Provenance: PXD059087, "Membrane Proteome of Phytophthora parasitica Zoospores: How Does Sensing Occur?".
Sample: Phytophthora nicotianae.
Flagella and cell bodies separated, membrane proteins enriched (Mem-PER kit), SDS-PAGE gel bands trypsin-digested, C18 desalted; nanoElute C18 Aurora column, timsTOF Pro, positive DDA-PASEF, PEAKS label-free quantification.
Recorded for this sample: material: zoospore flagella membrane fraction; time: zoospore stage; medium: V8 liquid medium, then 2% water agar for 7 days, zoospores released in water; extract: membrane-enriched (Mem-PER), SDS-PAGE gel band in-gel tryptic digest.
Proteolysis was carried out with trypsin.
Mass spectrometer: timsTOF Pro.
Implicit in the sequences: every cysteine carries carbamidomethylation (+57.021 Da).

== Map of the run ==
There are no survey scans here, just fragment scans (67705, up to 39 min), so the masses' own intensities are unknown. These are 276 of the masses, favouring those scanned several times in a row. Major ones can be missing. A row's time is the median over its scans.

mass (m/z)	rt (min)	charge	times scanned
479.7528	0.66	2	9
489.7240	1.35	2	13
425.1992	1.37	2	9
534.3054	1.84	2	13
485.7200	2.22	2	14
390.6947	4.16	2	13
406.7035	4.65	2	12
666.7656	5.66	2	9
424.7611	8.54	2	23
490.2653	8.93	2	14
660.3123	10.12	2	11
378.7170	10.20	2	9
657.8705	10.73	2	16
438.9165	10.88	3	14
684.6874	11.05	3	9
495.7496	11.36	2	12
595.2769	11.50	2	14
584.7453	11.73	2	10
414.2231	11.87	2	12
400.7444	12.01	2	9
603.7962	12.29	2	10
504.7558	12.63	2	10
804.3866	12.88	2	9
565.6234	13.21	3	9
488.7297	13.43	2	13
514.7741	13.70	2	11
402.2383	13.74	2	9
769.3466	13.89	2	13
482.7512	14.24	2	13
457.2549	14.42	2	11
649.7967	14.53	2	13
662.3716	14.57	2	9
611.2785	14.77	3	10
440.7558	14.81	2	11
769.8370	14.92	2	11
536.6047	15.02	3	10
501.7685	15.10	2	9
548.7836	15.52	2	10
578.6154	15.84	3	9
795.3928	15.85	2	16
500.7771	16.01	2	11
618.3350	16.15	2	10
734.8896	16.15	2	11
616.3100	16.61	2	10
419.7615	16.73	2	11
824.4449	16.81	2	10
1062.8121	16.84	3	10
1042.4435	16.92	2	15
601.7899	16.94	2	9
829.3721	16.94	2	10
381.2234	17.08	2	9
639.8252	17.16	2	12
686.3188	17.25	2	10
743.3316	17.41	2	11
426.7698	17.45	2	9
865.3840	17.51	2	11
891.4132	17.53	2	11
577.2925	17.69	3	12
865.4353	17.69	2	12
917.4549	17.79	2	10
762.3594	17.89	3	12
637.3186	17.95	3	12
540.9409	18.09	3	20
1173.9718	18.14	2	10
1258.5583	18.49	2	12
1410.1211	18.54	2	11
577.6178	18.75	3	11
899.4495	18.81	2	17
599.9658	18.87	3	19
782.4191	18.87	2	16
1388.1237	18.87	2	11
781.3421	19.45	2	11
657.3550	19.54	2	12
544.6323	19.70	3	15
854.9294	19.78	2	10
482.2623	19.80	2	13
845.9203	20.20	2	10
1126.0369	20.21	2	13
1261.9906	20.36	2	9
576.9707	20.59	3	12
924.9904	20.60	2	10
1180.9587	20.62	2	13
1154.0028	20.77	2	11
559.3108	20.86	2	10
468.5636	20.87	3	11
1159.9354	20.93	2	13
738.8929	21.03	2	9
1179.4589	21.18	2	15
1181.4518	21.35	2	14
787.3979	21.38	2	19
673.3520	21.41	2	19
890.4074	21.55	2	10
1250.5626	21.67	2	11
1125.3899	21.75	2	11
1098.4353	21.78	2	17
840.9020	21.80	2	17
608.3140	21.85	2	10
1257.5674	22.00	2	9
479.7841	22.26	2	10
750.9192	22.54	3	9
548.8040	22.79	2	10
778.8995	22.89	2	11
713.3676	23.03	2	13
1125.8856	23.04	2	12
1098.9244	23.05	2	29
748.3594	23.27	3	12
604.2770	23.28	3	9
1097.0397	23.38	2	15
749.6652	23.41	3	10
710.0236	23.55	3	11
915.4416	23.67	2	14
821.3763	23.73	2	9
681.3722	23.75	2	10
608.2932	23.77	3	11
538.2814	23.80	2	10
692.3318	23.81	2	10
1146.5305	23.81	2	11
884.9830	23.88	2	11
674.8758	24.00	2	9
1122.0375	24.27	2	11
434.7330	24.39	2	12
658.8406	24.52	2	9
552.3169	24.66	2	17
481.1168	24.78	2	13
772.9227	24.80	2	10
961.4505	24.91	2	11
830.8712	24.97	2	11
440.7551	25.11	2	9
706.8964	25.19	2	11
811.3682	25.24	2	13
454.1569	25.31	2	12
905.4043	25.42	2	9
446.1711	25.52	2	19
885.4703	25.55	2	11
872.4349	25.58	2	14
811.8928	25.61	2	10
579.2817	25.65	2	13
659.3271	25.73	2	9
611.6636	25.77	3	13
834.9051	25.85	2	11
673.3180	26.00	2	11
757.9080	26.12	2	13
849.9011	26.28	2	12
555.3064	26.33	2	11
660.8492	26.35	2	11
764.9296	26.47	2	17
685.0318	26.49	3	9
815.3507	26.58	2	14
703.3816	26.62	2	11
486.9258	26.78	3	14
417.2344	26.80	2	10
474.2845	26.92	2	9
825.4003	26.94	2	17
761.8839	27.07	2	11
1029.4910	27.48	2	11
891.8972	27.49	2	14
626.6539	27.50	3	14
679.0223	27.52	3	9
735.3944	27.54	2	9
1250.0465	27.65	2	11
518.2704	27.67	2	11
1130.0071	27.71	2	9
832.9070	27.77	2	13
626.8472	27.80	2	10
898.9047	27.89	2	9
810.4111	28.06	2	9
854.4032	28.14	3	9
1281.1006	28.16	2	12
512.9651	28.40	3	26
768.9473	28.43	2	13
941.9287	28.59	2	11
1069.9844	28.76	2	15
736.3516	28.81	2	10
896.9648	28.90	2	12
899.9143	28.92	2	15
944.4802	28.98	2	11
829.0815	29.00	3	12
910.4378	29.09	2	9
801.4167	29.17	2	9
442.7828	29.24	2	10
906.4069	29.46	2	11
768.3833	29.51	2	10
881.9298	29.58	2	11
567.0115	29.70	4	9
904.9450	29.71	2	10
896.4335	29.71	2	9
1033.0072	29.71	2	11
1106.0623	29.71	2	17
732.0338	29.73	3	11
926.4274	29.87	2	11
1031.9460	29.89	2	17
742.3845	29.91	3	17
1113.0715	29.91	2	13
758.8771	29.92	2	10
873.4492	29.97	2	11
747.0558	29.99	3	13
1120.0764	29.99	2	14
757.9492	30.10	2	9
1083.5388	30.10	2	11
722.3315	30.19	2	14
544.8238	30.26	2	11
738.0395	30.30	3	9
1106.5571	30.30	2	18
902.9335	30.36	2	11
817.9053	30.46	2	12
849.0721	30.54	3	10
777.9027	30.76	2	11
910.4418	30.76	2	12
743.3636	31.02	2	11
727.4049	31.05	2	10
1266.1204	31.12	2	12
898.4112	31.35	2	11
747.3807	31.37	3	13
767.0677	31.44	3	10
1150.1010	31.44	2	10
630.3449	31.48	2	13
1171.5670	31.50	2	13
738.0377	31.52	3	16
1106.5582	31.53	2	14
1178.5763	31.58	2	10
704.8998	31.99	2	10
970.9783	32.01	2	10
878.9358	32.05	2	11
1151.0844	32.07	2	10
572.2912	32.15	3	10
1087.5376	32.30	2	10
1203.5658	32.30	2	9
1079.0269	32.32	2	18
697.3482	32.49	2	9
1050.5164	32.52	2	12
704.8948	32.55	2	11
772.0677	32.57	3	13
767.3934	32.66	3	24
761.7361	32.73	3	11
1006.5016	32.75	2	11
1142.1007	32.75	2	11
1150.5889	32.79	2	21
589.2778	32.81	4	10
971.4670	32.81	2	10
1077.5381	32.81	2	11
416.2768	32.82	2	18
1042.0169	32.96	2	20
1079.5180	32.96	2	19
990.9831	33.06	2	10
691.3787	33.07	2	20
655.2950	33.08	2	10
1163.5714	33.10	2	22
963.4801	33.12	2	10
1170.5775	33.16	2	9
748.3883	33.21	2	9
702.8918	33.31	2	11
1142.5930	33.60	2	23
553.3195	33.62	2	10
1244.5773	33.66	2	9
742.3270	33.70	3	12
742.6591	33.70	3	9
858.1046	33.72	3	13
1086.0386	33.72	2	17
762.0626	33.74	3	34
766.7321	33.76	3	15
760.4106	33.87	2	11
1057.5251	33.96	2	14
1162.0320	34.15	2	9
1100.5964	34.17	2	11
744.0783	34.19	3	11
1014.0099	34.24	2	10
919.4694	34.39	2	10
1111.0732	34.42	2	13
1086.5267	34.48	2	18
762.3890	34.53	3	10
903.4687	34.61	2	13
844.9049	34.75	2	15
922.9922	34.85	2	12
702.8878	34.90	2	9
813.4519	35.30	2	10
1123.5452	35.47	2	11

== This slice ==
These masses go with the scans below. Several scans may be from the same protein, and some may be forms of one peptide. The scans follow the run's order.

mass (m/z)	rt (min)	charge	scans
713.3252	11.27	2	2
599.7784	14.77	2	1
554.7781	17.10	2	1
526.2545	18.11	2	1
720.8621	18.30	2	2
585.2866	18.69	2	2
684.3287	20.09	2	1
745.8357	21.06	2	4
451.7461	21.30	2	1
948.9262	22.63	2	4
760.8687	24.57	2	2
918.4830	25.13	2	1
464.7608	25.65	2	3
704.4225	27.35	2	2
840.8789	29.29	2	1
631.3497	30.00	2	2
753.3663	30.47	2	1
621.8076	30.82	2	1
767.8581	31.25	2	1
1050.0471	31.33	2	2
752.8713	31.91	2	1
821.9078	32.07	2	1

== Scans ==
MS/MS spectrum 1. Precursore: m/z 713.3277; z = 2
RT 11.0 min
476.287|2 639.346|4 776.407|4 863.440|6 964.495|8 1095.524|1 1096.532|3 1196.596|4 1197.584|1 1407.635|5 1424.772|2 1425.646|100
Annotated peaks:
* 476.287 = y(4)+
* 639.346 = y(5)+
* 776.407 = y(6)+
* 863.440 = y(7)+
* 964.495 = y(8)+
* 1095.524 = y(9)+
* 1196.596 = y(10)+
* 1425.646 = precursor+
Suggested sequence: GGDTMTSHYSTLR - 0.99
Protein: ABC transporter domain-containing protein (L917_07224, W2LDZ2)

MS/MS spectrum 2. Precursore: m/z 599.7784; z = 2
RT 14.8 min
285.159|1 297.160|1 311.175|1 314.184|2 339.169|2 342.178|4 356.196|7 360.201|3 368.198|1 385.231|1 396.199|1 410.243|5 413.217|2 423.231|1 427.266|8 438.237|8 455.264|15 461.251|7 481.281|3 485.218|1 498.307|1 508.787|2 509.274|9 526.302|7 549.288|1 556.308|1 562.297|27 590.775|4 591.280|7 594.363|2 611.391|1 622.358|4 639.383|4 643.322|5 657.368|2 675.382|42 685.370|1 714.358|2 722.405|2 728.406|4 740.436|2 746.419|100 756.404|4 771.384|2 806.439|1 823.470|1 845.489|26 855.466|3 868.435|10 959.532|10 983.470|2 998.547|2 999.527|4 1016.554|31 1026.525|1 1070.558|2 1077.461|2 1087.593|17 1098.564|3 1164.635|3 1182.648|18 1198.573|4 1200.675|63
Annotated peaks:
* 590.775 = precursor-H2O++
* 643.322 = y(5)+
* 714.358 = y(6)+
* 771.384 = y(7)+
* 868.435 = y(8)+
* 983.470 = y(9)+
Suggested sequence: QSDPGAGFTYR - 0.90
Protein: Titin (L915_15094, W2G9Z1)

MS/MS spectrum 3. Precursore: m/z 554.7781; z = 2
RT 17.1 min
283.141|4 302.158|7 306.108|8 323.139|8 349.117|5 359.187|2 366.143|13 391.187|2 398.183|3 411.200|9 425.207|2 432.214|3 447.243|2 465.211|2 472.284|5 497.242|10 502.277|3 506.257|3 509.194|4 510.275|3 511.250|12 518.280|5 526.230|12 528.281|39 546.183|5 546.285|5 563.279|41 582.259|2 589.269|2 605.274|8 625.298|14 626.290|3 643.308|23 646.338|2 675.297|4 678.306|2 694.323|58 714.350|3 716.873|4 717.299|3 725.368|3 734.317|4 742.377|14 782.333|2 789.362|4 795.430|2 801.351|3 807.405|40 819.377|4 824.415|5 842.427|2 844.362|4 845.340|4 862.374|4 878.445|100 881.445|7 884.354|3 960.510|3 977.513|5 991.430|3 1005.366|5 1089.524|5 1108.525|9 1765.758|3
Annotated peaks:
* 302.158 = b(3)+
* 506.257 = y(6)+
* 546.285 = b(5)+
* 563.279 = y(7)+
* 694.323 = y(8)+
* 807.405 = y(9)+
* 878.445 = y(10)+
* 977.513 = y(11)+
Suggested sequence: MVALMGSSGAGK - 0.99
Protein: a variant or close relative of ABC transporter domain-containing protein (L917_07224, W2LDZ2)

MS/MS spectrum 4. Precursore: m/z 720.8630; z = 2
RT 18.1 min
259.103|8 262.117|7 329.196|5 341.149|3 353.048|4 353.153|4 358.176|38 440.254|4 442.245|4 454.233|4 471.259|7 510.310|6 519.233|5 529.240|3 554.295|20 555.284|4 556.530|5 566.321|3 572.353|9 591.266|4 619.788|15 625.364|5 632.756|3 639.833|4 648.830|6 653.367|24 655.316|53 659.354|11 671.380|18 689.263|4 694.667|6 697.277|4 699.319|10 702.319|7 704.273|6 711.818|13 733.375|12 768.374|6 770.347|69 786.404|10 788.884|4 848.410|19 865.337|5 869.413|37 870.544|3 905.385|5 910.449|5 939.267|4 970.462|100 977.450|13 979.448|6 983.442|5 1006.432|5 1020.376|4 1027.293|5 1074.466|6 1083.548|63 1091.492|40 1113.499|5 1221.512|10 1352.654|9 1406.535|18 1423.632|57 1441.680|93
Annotated peaks:
* 259.103 = b(3)+
* 329.196 = y(3)+
* 341.149 = b(4)-NH3+
* 358.176 = b(4)+
* 454.233 = b(5)-NH3+
* 471.259 = b(5)+
* 554.295 = b(6)-H2O+
* 555.284 = b(6)-NH3+
* 639.833 = y(12)-H2O++
* 648.830 = y(12)++
* 653.367 = b(7)-H2O+
* 655.316 = y(6)+
* 671.380 = b(7)+
* 770.347 = y(7)+
* 786.404 = b(8)+
* 869.413 = y(8)+
* 970.462 = y(9)+
* 1083.548 = y(10)+
Suggested sequence: SGNVITVDPNDPGR - 0.99
Protein: Titin (L915_15094, W2G9Z1)

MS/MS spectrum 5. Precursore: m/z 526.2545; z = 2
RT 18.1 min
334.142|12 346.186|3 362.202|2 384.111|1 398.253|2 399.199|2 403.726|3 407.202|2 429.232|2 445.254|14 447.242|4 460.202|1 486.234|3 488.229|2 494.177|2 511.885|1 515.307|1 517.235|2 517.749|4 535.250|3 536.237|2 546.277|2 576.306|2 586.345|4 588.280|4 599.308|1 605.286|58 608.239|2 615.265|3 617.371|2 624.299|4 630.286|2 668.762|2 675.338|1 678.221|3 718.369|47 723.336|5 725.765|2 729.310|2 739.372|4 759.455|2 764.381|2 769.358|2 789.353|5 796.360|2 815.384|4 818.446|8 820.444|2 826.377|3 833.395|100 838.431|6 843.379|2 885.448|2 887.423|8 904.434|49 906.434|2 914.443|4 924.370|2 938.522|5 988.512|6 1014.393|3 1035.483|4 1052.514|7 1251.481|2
Annotated peaks:
* 334.142 = b(3)+
* 346.186 = y(3)+
* 445.254 = y(4)+
* 605.286 = y(5)+
* 718.369 = y(6)+
* 815.384 = y(7)-H2O+
* 833.395 = y(7)+
* 904.434 = y(8)+
Suggested sequence: FADLCVNGR - 0.99
Protein: a variant or close relative of ABC transporter domain-containing protein (L917_07224, W2LDZ2)

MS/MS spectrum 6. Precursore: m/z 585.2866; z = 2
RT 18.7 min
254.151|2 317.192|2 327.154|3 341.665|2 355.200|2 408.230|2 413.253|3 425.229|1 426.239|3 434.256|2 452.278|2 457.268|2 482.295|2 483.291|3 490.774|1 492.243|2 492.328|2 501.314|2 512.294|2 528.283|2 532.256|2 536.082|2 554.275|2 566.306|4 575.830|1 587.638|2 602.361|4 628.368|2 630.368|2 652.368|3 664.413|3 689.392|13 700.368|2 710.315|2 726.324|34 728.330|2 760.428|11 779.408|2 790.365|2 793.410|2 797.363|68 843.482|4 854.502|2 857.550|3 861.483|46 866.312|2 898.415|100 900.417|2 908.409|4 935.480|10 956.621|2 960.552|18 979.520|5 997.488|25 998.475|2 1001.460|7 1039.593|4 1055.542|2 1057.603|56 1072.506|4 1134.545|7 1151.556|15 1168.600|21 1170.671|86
Annotated peaks:
* 254.151 = b(3)-H2O+
* 355.200 = b(4)-H2O+
* 426.239 = b(5)-H2O+
* 726.324 = y(5)+
* 797.363 = y(6)+
* 898.415 = y(7)+
* 997.488 = y(8)+
Suggested sequence: ATVTACDYLR - 0.90
Protein: Titin (L915_15094, W2G9Z1)
Probable second peptide in the scan: IPVTASTAIAAR, charge 2, m/z 585.85; its peaks: y(3)+ 317.192, b(5)+ 482.295, y(5)+ 501.314, y(6)+ 602.361, y(7)+ 689.392, y(8)+ 760.428, b(9)+ 854.502, y(9)+ 861.483, y(10)+ 960.552, y(11)+ 1057.603

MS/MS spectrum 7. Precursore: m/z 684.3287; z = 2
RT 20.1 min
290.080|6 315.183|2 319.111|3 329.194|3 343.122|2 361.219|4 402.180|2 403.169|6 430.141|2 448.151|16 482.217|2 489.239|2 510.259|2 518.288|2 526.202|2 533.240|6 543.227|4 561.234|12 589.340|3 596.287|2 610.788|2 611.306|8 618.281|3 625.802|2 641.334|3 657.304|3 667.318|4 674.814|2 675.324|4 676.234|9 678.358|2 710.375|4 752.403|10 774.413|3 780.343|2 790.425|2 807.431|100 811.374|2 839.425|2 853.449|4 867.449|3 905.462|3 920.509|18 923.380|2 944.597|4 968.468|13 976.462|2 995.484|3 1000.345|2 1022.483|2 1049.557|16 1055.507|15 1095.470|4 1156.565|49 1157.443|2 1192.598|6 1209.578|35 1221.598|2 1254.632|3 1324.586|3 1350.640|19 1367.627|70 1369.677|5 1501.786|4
Annotated peaks:
* 290.080 = int. CE
* 319.111 = b(3)+
* 403.169 = int. CEL
* 430.141 = b(4)-H2O+
* 448.151 = b(4)+
* 510.259 = y(4)+
* 533.240 = a(5)+
* 543.227 = b(5)-H2O+
* 561.234 = b(5)+
* 596.287 = y(10)-H2O++
* 611.306 = y(5)+
* 675.324 = precursor-H2O++
* 710.375 = y(6)+
* 807.431 = y(7)+
* 920.509 = y(8)+
* 1049.557 = y(9)+
* 1209.578 = y(10)+
Suggested sequence: SACELPVTYEAK - 0.99
Protein: Titin (L915_15094, W2G9Z1)

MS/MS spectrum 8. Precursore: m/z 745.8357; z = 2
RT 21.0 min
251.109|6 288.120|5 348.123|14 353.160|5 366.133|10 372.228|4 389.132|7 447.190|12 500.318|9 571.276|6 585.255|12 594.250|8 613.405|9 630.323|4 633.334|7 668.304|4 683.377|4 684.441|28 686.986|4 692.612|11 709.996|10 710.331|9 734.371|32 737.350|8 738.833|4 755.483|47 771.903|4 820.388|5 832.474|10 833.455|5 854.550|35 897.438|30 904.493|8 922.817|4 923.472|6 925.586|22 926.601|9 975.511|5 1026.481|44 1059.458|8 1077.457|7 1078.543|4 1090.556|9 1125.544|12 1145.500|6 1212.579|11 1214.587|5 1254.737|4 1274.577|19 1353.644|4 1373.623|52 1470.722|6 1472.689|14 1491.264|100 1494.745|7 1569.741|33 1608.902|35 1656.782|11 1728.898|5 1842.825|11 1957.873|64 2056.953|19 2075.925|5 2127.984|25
Annotated peaks:
* 251.109 = a(2)+
* 348.123 = b(3)-H2O+
* 366.133 = b(3)+
* 447.190 = b(4)-H2O+
* 594.250 = b(5)+
* 633.334 = y(6)+
* 734.371 = y(7)+
* 897.438 = y(8)+
* 1026.481 = y(9)+
* 1125.544 = y(10)+
* 1212.579 = y(11)+
Suggested sequence: DYSVEYTNSDLGK - 0.90
Protein: a variant or close relative of ABC transporter domain-containing protein (L917_07224, W2LDZ2)

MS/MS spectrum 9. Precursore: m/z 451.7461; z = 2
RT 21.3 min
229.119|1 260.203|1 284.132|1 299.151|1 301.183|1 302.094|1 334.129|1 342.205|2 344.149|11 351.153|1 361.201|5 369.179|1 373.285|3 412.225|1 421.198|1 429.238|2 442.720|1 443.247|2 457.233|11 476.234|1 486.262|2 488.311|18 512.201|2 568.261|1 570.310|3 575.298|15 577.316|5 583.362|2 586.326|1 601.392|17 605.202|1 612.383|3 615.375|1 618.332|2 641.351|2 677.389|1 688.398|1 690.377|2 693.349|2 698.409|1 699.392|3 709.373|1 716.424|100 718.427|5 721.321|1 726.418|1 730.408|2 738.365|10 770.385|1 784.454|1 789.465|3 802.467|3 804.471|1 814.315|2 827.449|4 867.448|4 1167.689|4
Annotated peaks:
* 229.119 = int. DI
* 260.203 = y(2)+
* 302.094 = b(3)+
* 342.205 = int. IDL
* 344.149 = int. DID
* 373.285 = y(3)+
* 457.233 = int. DIDL
* 488.311 = y(4)+
* 512.201 = b(5)-H2O+
* 601.392 = y(5)+
* 698.409 = y(6)-H2O+
* 699.392 = y(6)-NH3+
* 716.424 = y(6)+
* 738.365 = b(7)-H2O+
* 827.449 = y(7)-H2O+
Suggested sequence: GEDIDLIK - 0.80
Protein: a variant or close relative of ABC transporter domain-containing protein (L917_07224, W2LDZ2), if the peptide is right

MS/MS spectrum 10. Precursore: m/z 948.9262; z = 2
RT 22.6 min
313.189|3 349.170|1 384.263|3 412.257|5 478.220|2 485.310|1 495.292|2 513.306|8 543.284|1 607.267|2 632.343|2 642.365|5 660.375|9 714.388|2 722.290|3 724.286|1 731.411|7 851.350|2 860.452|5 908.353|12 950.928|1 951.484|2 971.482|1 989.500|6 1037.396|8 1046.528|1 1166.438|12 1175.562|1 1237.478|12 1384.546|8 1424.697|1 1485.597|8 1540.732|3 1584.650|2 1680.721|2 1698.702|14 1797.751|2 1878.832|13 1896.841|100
Annotated peaks:
* 313.189 = b(3)+
* 349.170 = y(3)+
* 384.263 = a(4)+
* 412.257 = b(4)+
* 478.220 = y(4)+
* 485.310 = a(5)+
* 495.292 = b(5)-H2O+
* 513.306 = b(5)+
* 607.267 = y(5)+
* 642.365 = b(6)-H2O+
* 660.375 = b(6)+
* 714.388 = b(7)-NH3+
* 722.290 = y(6)+
* 731.411 = b(7)+
* 860.452 = b(8)+
* 908.353 = y(8)+
* 971.482 = b(9)-H2O+
* 989.500 = b(9)+
* 1037.396 = y(9)+
* 1046.528 = b(10)+
* 1166.438 = y(10)+
* 1175.562 = b(11)+
* 1237.478 = y(11)+
* 1384.546 = y(12)+
* 1485.597 = y(13)+
* 1584.650 = y(14)+
* 1698.702 = y(15)+
* 1896.841 = precursor+
Suggested sequence: VVNVTFAEEGEDEEDSK - 0.99
Protein: Uncharacterized protein (L917_10155, W2L1U2)

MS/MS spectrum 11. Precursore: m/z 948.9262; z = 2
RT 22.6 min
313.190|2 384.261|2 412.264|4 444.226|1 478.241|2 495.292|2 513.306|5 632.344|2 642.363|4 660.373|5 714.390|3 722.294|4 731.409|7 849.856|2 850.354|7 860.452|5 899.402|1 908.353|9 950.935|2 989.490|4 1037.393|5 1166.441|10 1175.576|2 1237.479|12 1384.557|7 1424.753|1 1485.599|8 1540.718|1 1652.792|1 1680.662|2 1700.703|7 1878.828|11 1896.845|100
Same precursor as scan 10 and at about the same time. Shared peaks include scan 10's b(11)+, y(6)+, y(8)+, y(9)+, y(10)+, y(11)+, y(12)+ and y(13)+.
Annotated peaks:
* 313.190 = b(3)+
* 384.261 = a(4)+
* 412.264 = b(4)+
* 495.292 = b(5)-H2O+
* 513.306 = b(5)+
* 642.363 = b(6)-H2O+
* 660.373 = b(6)+
* 714.390 = b(7)-NH3+
* 722.294 = y(6)+
* 731.409 = b(7)+
* 849.856 = y(15)++
* 860.452 = b(8)+
* 899.402 = y(16)++
* 908.353 = y(8)+
* 989.490 = b(9)+
* 1037.393 = y(9)+
* 1166.441 = y(10)+
* 1175.576 = b(11)+
* 1237.479 = y(11)+
* 1384.557 = y(12)+
* 1485.599 = y(13)+
* 1680.662 = y(15)-H2O+
* 1896.845 = precursor+
Suggested sequence: VVNVTFAEEGEDEEDSK - 0.99
Protein: Uncharacterized protein (L917_10155, W2L1U2)

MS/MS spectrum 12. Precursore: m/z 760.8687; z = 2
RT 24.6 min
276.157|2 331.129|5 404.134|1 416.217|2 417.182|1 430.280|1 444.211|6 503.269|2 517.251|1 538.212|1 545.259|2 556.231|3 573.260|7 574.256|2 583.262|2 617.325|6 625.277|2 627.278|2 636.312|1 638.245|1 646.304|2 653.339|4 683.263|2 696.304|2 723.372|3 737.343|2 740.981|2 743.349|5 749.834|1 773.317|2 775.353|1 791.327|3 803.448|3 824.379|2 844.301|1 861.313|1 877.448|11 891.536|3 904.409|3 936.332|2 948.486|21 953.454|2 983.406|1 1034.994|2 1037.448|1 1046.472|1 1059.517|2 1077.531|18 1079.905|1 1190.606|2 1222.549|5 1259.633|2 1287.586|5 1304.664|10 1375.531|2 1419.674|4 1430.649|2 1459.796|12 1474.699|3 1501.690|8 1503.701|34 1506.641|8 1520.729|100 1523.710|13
Annotated peaks:
* 276.157 = y(2)+
* 331.129 = b(3)+
* 416.217 = a(4)+
* 444.211 = b(4)+
* 545.259 = a(5)+
* 556.231 = b(5)-NH3+
* 573.260 = b(5)+
* 617.325 = y(6)+
* 773.317 = b(7)-H2O+
* 791.327 = b(7)+
* 877.448 = y(8)+
* 904.409 = b(8)+
* 948.486 = y(9)+
* 1059.517 = y(10)-H2O+
* 1077.531 = y(10)+
* 1190.606 = y(11)+
* 1304.664 = y(12)+
* 1419.674 = y(13)+
* 1520.729 = precursor+
Suggested sequence: TDNLEAM(+15.99)LNGGLEK - 0.99
Protein: ABC transporter domain-containing protein (L917_07224, W2LDZ2)

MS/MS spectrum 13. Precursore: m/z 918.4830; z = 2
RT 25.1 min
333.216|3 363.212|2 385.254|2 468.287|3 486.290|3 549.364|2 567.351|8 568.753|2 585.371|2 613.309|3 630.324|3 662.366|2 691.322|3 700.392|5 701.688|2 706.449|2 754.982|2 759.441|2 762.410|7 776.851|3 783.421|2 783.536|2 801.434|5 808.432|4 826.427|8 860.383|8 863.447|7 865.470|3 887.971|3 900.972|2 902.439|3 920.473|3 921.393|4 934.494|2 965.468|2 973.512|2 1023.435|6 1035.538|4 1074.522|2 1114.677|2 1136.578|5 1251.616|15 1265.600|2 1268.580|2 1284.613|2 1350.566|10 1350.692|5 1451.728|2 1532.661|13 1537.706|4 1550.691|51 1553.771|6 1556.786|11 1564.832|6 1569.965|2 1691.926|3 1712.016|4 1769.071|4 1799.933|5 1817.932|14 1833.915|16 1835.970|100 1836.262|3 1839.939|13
Annotated peaks:
* 333.216 = y(3)+
* 385.254 = b(4)+
* 468.287 = b(5)-H2O+
* 486.290 = b(5)+
* 567.351 = b(6)-H2O+
* 585.371 = b(6)+
* 700.392 = b(7)+
* 762.410 = y(8)+
* 783.421 = b(8)-H2O+
* 801.434 = b(8)+
* 826.427 = y(17)++
* 863.447 = y(9)+
* 934.494 = y(10)+
* 973.512 = b(10)+
* 1035.538 = y(11)+
* 1136.578 = y(12)+
* 1251.616 = y(13)+
* 1350.692 = y(14)+
* 1451.728 = y(15)+
* 1835.970 = precursor+
Suggested sequence: IAVTTVDTTATGGDSIVSK - 0.99
Protein: Titin (L915_15094, W2G9Z1)

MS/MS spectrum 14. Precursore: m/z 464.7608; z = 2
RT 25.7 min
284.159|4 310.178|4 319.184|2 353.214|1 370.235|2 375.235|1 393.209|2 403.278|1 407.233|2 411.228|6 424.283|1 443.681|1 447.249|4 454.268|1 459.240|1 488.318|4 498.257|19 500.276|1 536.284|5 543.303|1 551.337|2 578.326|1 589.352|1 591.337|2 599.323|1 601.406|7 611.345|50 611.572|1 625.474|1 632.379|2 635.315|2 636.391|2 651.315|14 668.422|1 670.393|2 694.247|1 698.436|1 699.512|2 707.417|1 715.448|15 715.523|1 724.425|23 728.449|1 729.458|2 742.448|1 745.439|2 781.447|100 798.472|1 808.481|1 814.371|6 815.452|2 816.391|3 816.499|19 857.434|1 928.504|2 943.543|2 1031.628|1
Annotated peaks:
* 310.178 = y(2)+
* 393.209 = y(3)-H2O+
* 411.228 = y(3)+
* 498.257 = y(4)+
* 611.345 = y(5)+
* 724.425 = y(6)+
* 781.447 = y(7)+
Suggested sequence: FGILSTYK - 0.99
Protein: Transmembrane protein (L914_17019, W2MIQ1)

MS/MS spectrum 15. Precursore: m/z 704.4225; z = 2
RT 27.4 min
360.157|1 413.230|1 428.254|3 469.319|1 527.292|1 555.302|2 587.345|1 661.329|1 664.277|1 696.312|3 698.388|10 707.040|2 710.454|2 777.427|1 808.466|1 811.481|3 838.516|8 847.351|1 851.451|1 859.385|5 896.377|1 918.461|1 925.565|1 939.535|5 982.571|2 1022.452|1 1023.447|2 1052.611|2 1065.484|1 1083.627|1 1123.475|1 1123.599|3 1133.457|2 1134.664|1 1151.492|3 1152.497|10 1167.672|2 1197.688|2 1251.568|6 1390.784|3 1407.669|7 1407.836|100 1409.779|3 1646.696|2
Annotated peaks:
* 469.319 = b(4)+
* 698.388 = y(6)+
* 710.454 = b(6)+
* 811.481 = y(7)+
* 939.535 = y(8)+
* 1052.611 = y(9)+
* 1134.664 = b(10)+
Suggested sequence: KINLQLPTPEVR - 0.90
Protein: ABC transporter domain-containing protein (L917_07224, W2LDZ2)

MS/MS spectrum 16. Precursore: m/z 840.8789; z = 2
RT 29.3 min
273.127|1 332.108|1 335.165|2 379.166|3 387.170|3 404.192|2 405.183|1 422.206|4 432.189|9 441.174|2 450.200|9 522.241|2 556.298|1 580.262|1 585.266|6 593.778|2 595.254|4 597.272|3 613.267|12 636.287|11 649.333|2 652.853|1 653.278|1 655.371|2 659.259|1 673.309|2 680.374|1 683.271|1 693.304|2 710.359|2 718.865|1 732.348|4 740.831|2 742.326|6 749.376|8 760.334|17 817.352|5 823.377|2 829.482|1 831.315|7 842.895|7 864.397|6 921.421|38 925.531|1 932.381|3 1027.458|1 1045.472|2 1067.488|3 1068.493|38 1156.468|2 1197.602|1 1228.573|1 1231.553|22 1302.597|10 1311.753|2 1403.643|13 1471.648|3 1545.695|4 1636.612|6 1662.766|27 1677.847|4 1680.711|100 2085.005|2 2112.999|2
Annotated peaks:
* 379.166 = b(4)+
* 422.206 = a(5)+
* 432.189 = b(5)-H2O+
* 450.200 = b(5)+
* 585.266 = a(6)+
* 595.254 = b(6)-H2O+
* 613.267 = b(6)+
* 636.287 = y(6)+
* 732.348 = y(7)-NH3+
* 742.326 = b(7)-H2O+
* 749.376 = y(7)+
* 760.334 = b(7)+
* 817.352 = b(8)+
* 864.397 = y(8)+
* 921.421 = y(9)+
* 932.381 = b(9)+
* 1027.458 = b(10)-H2O+
* 1045.472 = b(10)+
* 1068.493 = y(10)+
* 1231.553 = y(11)+
* 1302.597 = y(12)+
* 1403.643 = y(13)+
Suggested sequence: GGYTAYFGDLGEESSK - 0.99
Protein: a variant or close relative of ABC transporter domain-containing protein (L917_07224, W2LDZ2)

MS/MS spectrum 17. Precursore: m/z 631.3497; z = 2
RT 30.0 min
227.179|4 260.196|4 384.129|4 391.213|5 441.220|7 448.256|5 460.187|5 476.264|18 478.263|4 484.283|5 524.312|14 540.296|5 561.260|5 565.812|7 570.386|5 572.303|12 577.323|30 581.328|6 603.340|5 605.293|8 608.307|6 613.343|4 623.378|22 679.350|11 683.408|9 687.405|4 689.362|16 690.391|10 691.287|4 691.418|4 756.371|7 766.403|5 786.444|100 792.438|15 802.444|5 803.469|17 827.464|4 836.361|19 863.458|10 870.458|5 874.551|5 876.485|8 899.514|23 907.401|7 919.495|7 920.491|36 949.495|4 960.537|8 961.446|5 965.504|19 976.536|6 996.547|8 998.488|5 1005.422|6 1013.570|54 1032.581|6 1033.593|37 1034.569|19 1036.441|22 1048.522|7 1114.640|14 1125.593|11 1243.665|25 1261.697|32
Annotated peaks:
* 260.196 = y(2)+
* 524.312 = y(4)+
* 623.378 = y(5)+
* 786.444 = y(6)+
* 899.514 = y(7)+
* 996.547 = y(8)-NH3+
* 1013.570 = y(8)+
Suggested sequence: FTNIYVYTIK - 0.99
Protein: Transmembrane protein (L914_17019, W2MIQ1)

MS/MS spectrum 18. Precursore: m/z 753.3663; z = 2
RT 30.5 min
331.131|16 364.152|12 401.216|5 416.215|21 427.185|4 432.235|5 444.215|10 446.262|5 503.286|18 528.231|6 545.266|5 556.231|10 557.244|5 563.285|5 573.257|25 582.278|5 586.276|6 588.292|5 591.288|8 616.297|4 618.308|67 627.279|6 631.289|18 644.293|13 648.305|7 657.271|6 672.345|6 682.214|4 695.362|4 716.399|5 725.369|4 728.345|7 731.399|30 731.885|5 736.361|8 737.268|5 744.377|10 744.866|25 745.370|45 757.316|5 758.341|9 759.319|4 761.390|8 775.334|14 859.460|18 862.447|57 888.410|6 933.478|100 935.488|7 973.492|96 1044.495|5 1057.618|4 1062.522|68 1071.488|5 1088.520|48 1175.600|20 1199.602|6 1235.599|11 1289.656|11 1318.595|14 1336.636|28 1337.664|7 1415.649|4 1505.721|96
Relative to scan 12, the neutral mass is about 15.00 Da lighter. The peaks in common include scan 12's b(3)+, b(4)+ and b(5)+. Shifted by that mass: that scan's y(8)+ to 862.447, y(9)+ to 933.478, y(10)+ to 1062.522, y(11)+ to 1175.600, y(12)+ to 1289.656.
Annotated peaks:
* 331.131 = b(3)+
* 416.215 = a(4)+
* 427.185 = b(4)-NH3+
* 444.215 = b(4)+
* 446.262 = y(4)+
* 503.286 = y(5)+
* 556.231 = b(5)-NH3+
* 573.257 = b(5)+
* 588.292 = y(11)++
* 616.297 = a(6)+
* 618.308 = y(6)+
* 627.279 = b(6)-NH3+
* 644.293 = b(6)+
* 731.399 = y(7)+
* 744.866 = precursor-NH3++
* 757.316 = b(7)-H2O+
* 775.334 = b(7)+
* 862.447 = y(8)+
* 888.410 = b(8)+
* 933.478 = y(9)+
* 1044.495 = y(10)-H2O+
* 1062.522 = y(10)+
* 1175.600 = y(11)+
* 1289.656 = y(12)+
* 1505.721 = precursor+
Suggested sequence: TDNLEAMLN(+0.98)GGLEK - 0.99
Protein: ABC transporter domain-containing protein (L917_07224, W2LDZ2)

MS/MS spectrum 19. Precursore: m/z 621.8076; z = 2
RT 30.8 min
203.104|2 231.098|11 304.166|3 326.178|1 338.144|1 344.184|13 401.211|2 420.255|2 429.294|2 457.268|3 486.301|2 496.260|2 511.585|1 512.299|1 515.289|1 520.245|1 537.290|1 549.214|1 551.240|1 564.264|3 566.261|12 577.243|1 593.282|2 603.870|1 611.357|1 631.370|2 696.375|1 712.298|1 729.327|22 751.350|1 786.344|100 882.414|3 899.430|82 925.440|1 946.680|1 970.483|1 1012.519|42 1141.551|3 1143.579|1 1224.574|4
Annotated peaks:
* 203.104 = a(2)+
* 231.098 = b(2)+
* 304.166 = y(2)+
* 326.178 = b(3)-H2O+
* 344.184 = b(3)+
* 457.268 = b(4)+
* 566.261 = y(4)+
* 712.298 = y(5)-NH3+
* 729.327 = y(5)+
* 786.344 = y(6)+
* 882.414 = y(7)-NH3+
* 899.430 = y(7)+
* 1012.519 = y(8)+
* 1141.551 = y(9)+
Suggested sequence: TEILGYFDER - 0.99
Protein: a variant or close relative of ABC transporter domain-containing protein (L917_07224, W2LDZ2)

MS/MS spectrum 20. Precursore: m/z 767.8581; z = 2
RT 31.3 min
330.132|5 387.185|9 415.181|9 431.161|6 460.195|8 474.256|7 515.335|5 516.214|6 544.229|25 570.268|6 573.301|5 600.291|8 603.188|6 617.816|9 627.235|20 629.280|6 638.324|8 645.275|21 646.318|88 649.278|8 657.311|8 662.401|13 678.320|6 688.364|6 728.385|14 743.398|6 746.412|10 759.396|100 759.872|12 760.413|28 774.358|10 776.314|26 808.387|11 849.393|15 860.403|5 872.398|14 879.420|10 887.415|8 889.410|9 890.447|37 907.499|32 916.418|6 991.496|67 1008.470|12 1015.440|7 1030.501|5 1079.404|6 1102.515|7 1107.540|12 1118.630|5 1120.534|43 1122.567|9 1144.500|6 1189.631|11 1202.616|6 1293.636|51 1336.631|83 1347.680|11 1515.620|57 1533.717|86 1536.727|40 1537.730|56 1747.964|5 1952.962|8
Annotated peaks:
* 415.181 = b(4)+
* 544.229 = b(5)+
* 629.280 = y(6)-NH3+
* 645.275 = b(6)+
* 646.318 = y(6)+
* 759.396 = y(7)+
* 776.314 = b(7)+
* 889.410 = b(8)+
* 890.447 = y(8)+
* 991.496 = y(9)+
* 1102.515 = y(10)-H2O+
* 1120.534 = y(10)+
Suggested sequence: ADDLETMLN(+0.98)GGLER - 0.75
Protein: a variant or close relative of ABC transporter domain-containing protein (L917_07224, W2LDZ2), if the peptide is right

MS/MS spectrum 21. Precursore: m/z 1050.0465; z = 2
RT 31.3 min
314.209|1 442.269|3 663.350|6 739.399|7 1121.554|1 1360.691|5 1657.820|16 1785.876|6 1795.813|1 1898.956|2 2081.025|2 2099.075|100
Annotated peaks:
* 314.209 = b(3)+
* 442.269 = b(4)+
* 663.350 = y(5)+
* 739.399 = b(7)+
* 1121.554 = y(9)+
* 1360.691 = y(12)+
* 1657.820 = y(15)+
* 1785.876 = y(16)+
* 1898.956 = y(17)+
* 2099.075 = precursor+
Suggested sequence: SLLQPEAPAATEEVPEVYR - 0.90
Protein: ABC transporter domain-containing protein (L917_07224, W2LDZ2)

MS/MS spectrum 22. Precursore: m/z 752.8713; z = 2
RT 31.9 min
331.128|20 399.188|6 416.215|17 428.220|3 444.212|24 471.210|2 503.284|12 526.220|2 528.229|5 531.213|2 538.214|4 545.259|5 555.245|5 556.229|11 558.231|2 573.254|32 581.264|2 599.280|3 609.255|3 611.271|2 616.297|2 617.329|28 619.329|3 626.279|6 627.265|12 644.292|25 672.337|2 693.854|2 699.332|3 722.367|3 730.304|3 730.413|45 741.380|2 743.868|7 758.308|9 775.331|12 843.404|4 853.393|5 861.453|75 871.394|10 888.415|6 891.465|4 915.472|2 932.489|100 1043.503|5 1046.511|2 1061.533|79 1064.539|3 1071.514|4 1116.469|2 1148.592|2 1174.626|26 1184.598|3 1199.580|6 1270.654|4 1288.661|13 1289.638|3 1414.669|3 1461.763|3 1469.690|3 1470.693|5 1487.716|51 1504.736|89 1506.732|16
Compared with scan 18, this peptide measures about 0.99 Da lighter. Recurring here: scan 18's b(3)+, b(4)+, b(5)+, b(6)+, b(7)+, b(8)+ and y(5)+. Moved by the same mass: scan 18's y(6)+ to 617.329, y(7)+ to 730.413, y(8)+ to 861.453, y(9)+ to 932.489, y(10)+ to 1061.533.
Annotated peaks:
* 331.128 = b(3)+
* 416.215 = a(4)+
* 444.212 = b(4)+
* 503.284 = y(5)+
* 545.259 = a(5)+
* 555.245 = b(5)-H2O+
* 556.229 = b(5)-NH3+
* 573.254 = b(5)+
* 616.297 = a(6)+
* 617.329 = y(6)+
* 626.279 = b(6)-H2O+
* 627.265 = b(6)-NH3+
* 644.292 = b(6)+
* 730.413 = y(7)+
* 743.868 = precursor-H2O++
* 758.308 = b(7)-NH3+
* 775.331 = b(7)+
* 861.453 = y(8)+
* 871.394 = b(8)-NH3+
* 888.415 = b(8)+
* 915.472 = y(9)-NH3+
* 932.489 = y(9)+
* 1061.533 = y(10)+
* 1174.626 = y(11)+
* 1270.654 = y(12)-H2O+
* 1288.661 = y(12)+
* 1504.736 = precursor+
Suggested sequence: TDNLEAMLNGGLEK - 0.99
Protein: ABC transporter domain-containing protein (L917_07224, W2LDZ2)

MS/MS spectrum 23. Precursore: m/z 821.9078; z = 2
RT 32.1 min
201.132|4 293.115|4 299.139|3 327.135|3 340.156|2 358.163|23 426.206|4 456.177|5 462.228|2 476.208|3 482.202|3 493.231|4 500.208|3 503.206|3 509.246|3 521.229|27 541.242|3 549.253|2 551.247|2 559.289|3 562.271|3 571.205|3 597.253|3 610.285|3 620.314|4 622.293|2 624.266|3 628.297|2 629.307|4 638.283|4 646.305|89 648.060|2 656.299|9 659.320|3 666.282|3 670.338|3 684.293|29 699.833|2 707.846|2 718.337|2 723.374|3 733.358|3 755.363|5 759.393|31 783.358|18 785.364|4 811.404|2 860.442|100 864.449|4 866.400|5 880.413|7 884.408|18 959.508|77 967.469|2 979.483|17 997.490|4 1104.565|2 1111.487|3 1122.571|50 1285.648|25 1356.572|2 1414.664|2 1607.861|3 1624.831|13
Annotated peaks:
* 293.115 = int. EY
* 299.139 = int. YY-CO
* 327.135 = int. YY
* 340.156 = b(3)-H2O+
* 358.163 = b(3)+
* 426.206 = int. YYV
* 456.177 = int. EYY
* 462.228 = y(4)+
* 493.231 = a(4)+
* 521.229 = b(4)+
* 549.253 = y(5)+
* 628.297 = y(6)-H2O+
* 646.305 = y(6)+
* 656.299 = a(5)+
* 666.282 = b(5)-H2O+
* 684.293 = b(5)+
* 707.846 = y(12)++
* 755.363 = a(6)+
* 759.393 = y(7)+
* 783.358 = b(6)+
* 860.442 = y(8)+
* 866.400 = b(7)-H2O+
* 884.408 = b(7)+
* 959.508 = y(9)+
* 979.483 = b(8)-H2O+
* 997.490 = b(8)+
* 1104.565 = y(10)-H2O+
* 1122.571 = y(10)+
* 1285.648 = y(11)+
* 1414.664 = y(12)+
Suggested sequence: DLEYYVTLPSGEEK - 0.90
Protein: a variant or close relative of ABC transporter domain-containing protein (L917_07224, W2LDZ2)

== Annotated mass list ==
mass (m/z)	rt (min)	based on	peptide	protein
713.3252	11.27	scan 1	GGDTMTSHYSTLR	ABC transporter domain-containing protein (W2LDZ2)
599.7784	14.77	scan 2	QSDPGAGFTYR	Titin (W2G9Z1)
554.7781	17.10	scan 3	MVALMGSSGAGK	a variant or close relative of ABC transporter domain-containing protein (W2LDZ2)
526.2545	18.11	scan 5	FADLCVNGR	a variant or close relative of ABC transporter domain-containing protein (W2LDZ2)
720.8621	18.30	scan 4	SGNVITVDPNDPGR	Titin (W2G9Z1)
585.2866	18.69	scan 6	ATVTACDYLR	Titin (W2G9Z1)
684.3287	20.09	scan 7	SACELPVTYEAK	Titin (W2G9Z1)
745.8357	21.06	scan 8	DYSVEYTNSDLGK	a variant or close relative of ABC transporter domain-containing protein (W2LDZ2)
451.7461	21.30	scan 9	GEDIDLIK (uncertain)	a variant or close relative of ABC transporter domain-containing protein (W2LDZ2), if the peptide is right
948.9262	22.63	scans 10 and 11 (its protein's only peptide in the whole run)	VVNVTFAEEGEDEEDSK	Uncharacterized protein (W2L1U2) (rests on one peptide)
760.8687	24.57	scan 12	TDNLEAM(+15.99)LNGGLEK	ABC transporter domain-containing protein (W2LDZ2)
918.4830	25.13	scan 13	IAVTTVDTTATGGDSIVSK	Titin (W2G9Z1)
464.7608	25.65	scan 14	FGILSTYK	Transmembrane protein (W2MIQ1)
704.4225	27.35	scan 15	KINLQLPTPEVR	ABC transporter domain-containing protein (W2LDZ2)
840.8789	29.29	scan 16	GGYTAYFGDLGEESSK	a variant or close relative of ABC transporter domain-containing protein (W2LDZ2)
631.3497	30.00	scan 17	FTNIYVYTIK	Transmembrane protein (W2MIQ1)
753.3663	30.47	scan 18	TDNLEAMLN(+0.98)GGLEK	ABC transporter domain-containing protein (W2LDZ2)
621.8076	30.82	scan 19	TEILGYFDER	a variant or close relative of ABC transporter domain-containing protein (W2LDZ2)
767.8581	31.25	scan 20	ADDLETMLN(+0.98)GGLER (uncertain)	a variant or close relative of ABC transporter domain-containing protein (W2LDZ2), if the peptide is right
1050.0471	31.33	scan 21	SLLQPEAPAATEEVPEVYR	ABC transporter domain-containing protein (W2LDZ2)
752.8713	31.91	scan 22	TDNLEAMLNGGLEK	ABC transporter domain-containing protein (W2LDZ2)
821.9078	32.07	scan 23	DLEYYVTLPSGEEK	a variant or close relative of ABC transporter domain-containing protein (W2LDZ2)

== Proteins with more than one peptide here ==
- Scans 1, 3, 5, 8, 12, 15, 16, 18, 19, 21, 22 and 23: 10 peptides of ABC transporter domain-containing protein (L917_07224, W2LDZ2) or of its close relatives. Scans 9 and 20 may belong here too.
- Scans 2, 4, 6, 7 and 13: 5 peptides of Titin (L915_15094, W2G9Z1). These scans cover residues 482-500, 5265-5275, 5304-5313 and 10491-10516 of its 10565 residues.
- Scans 14 and 17: 2 peptides of Transmembrane protein (L914_17019, W2MIQ1). These scans cover residues 588-595 and 643-652 of its 683 residues.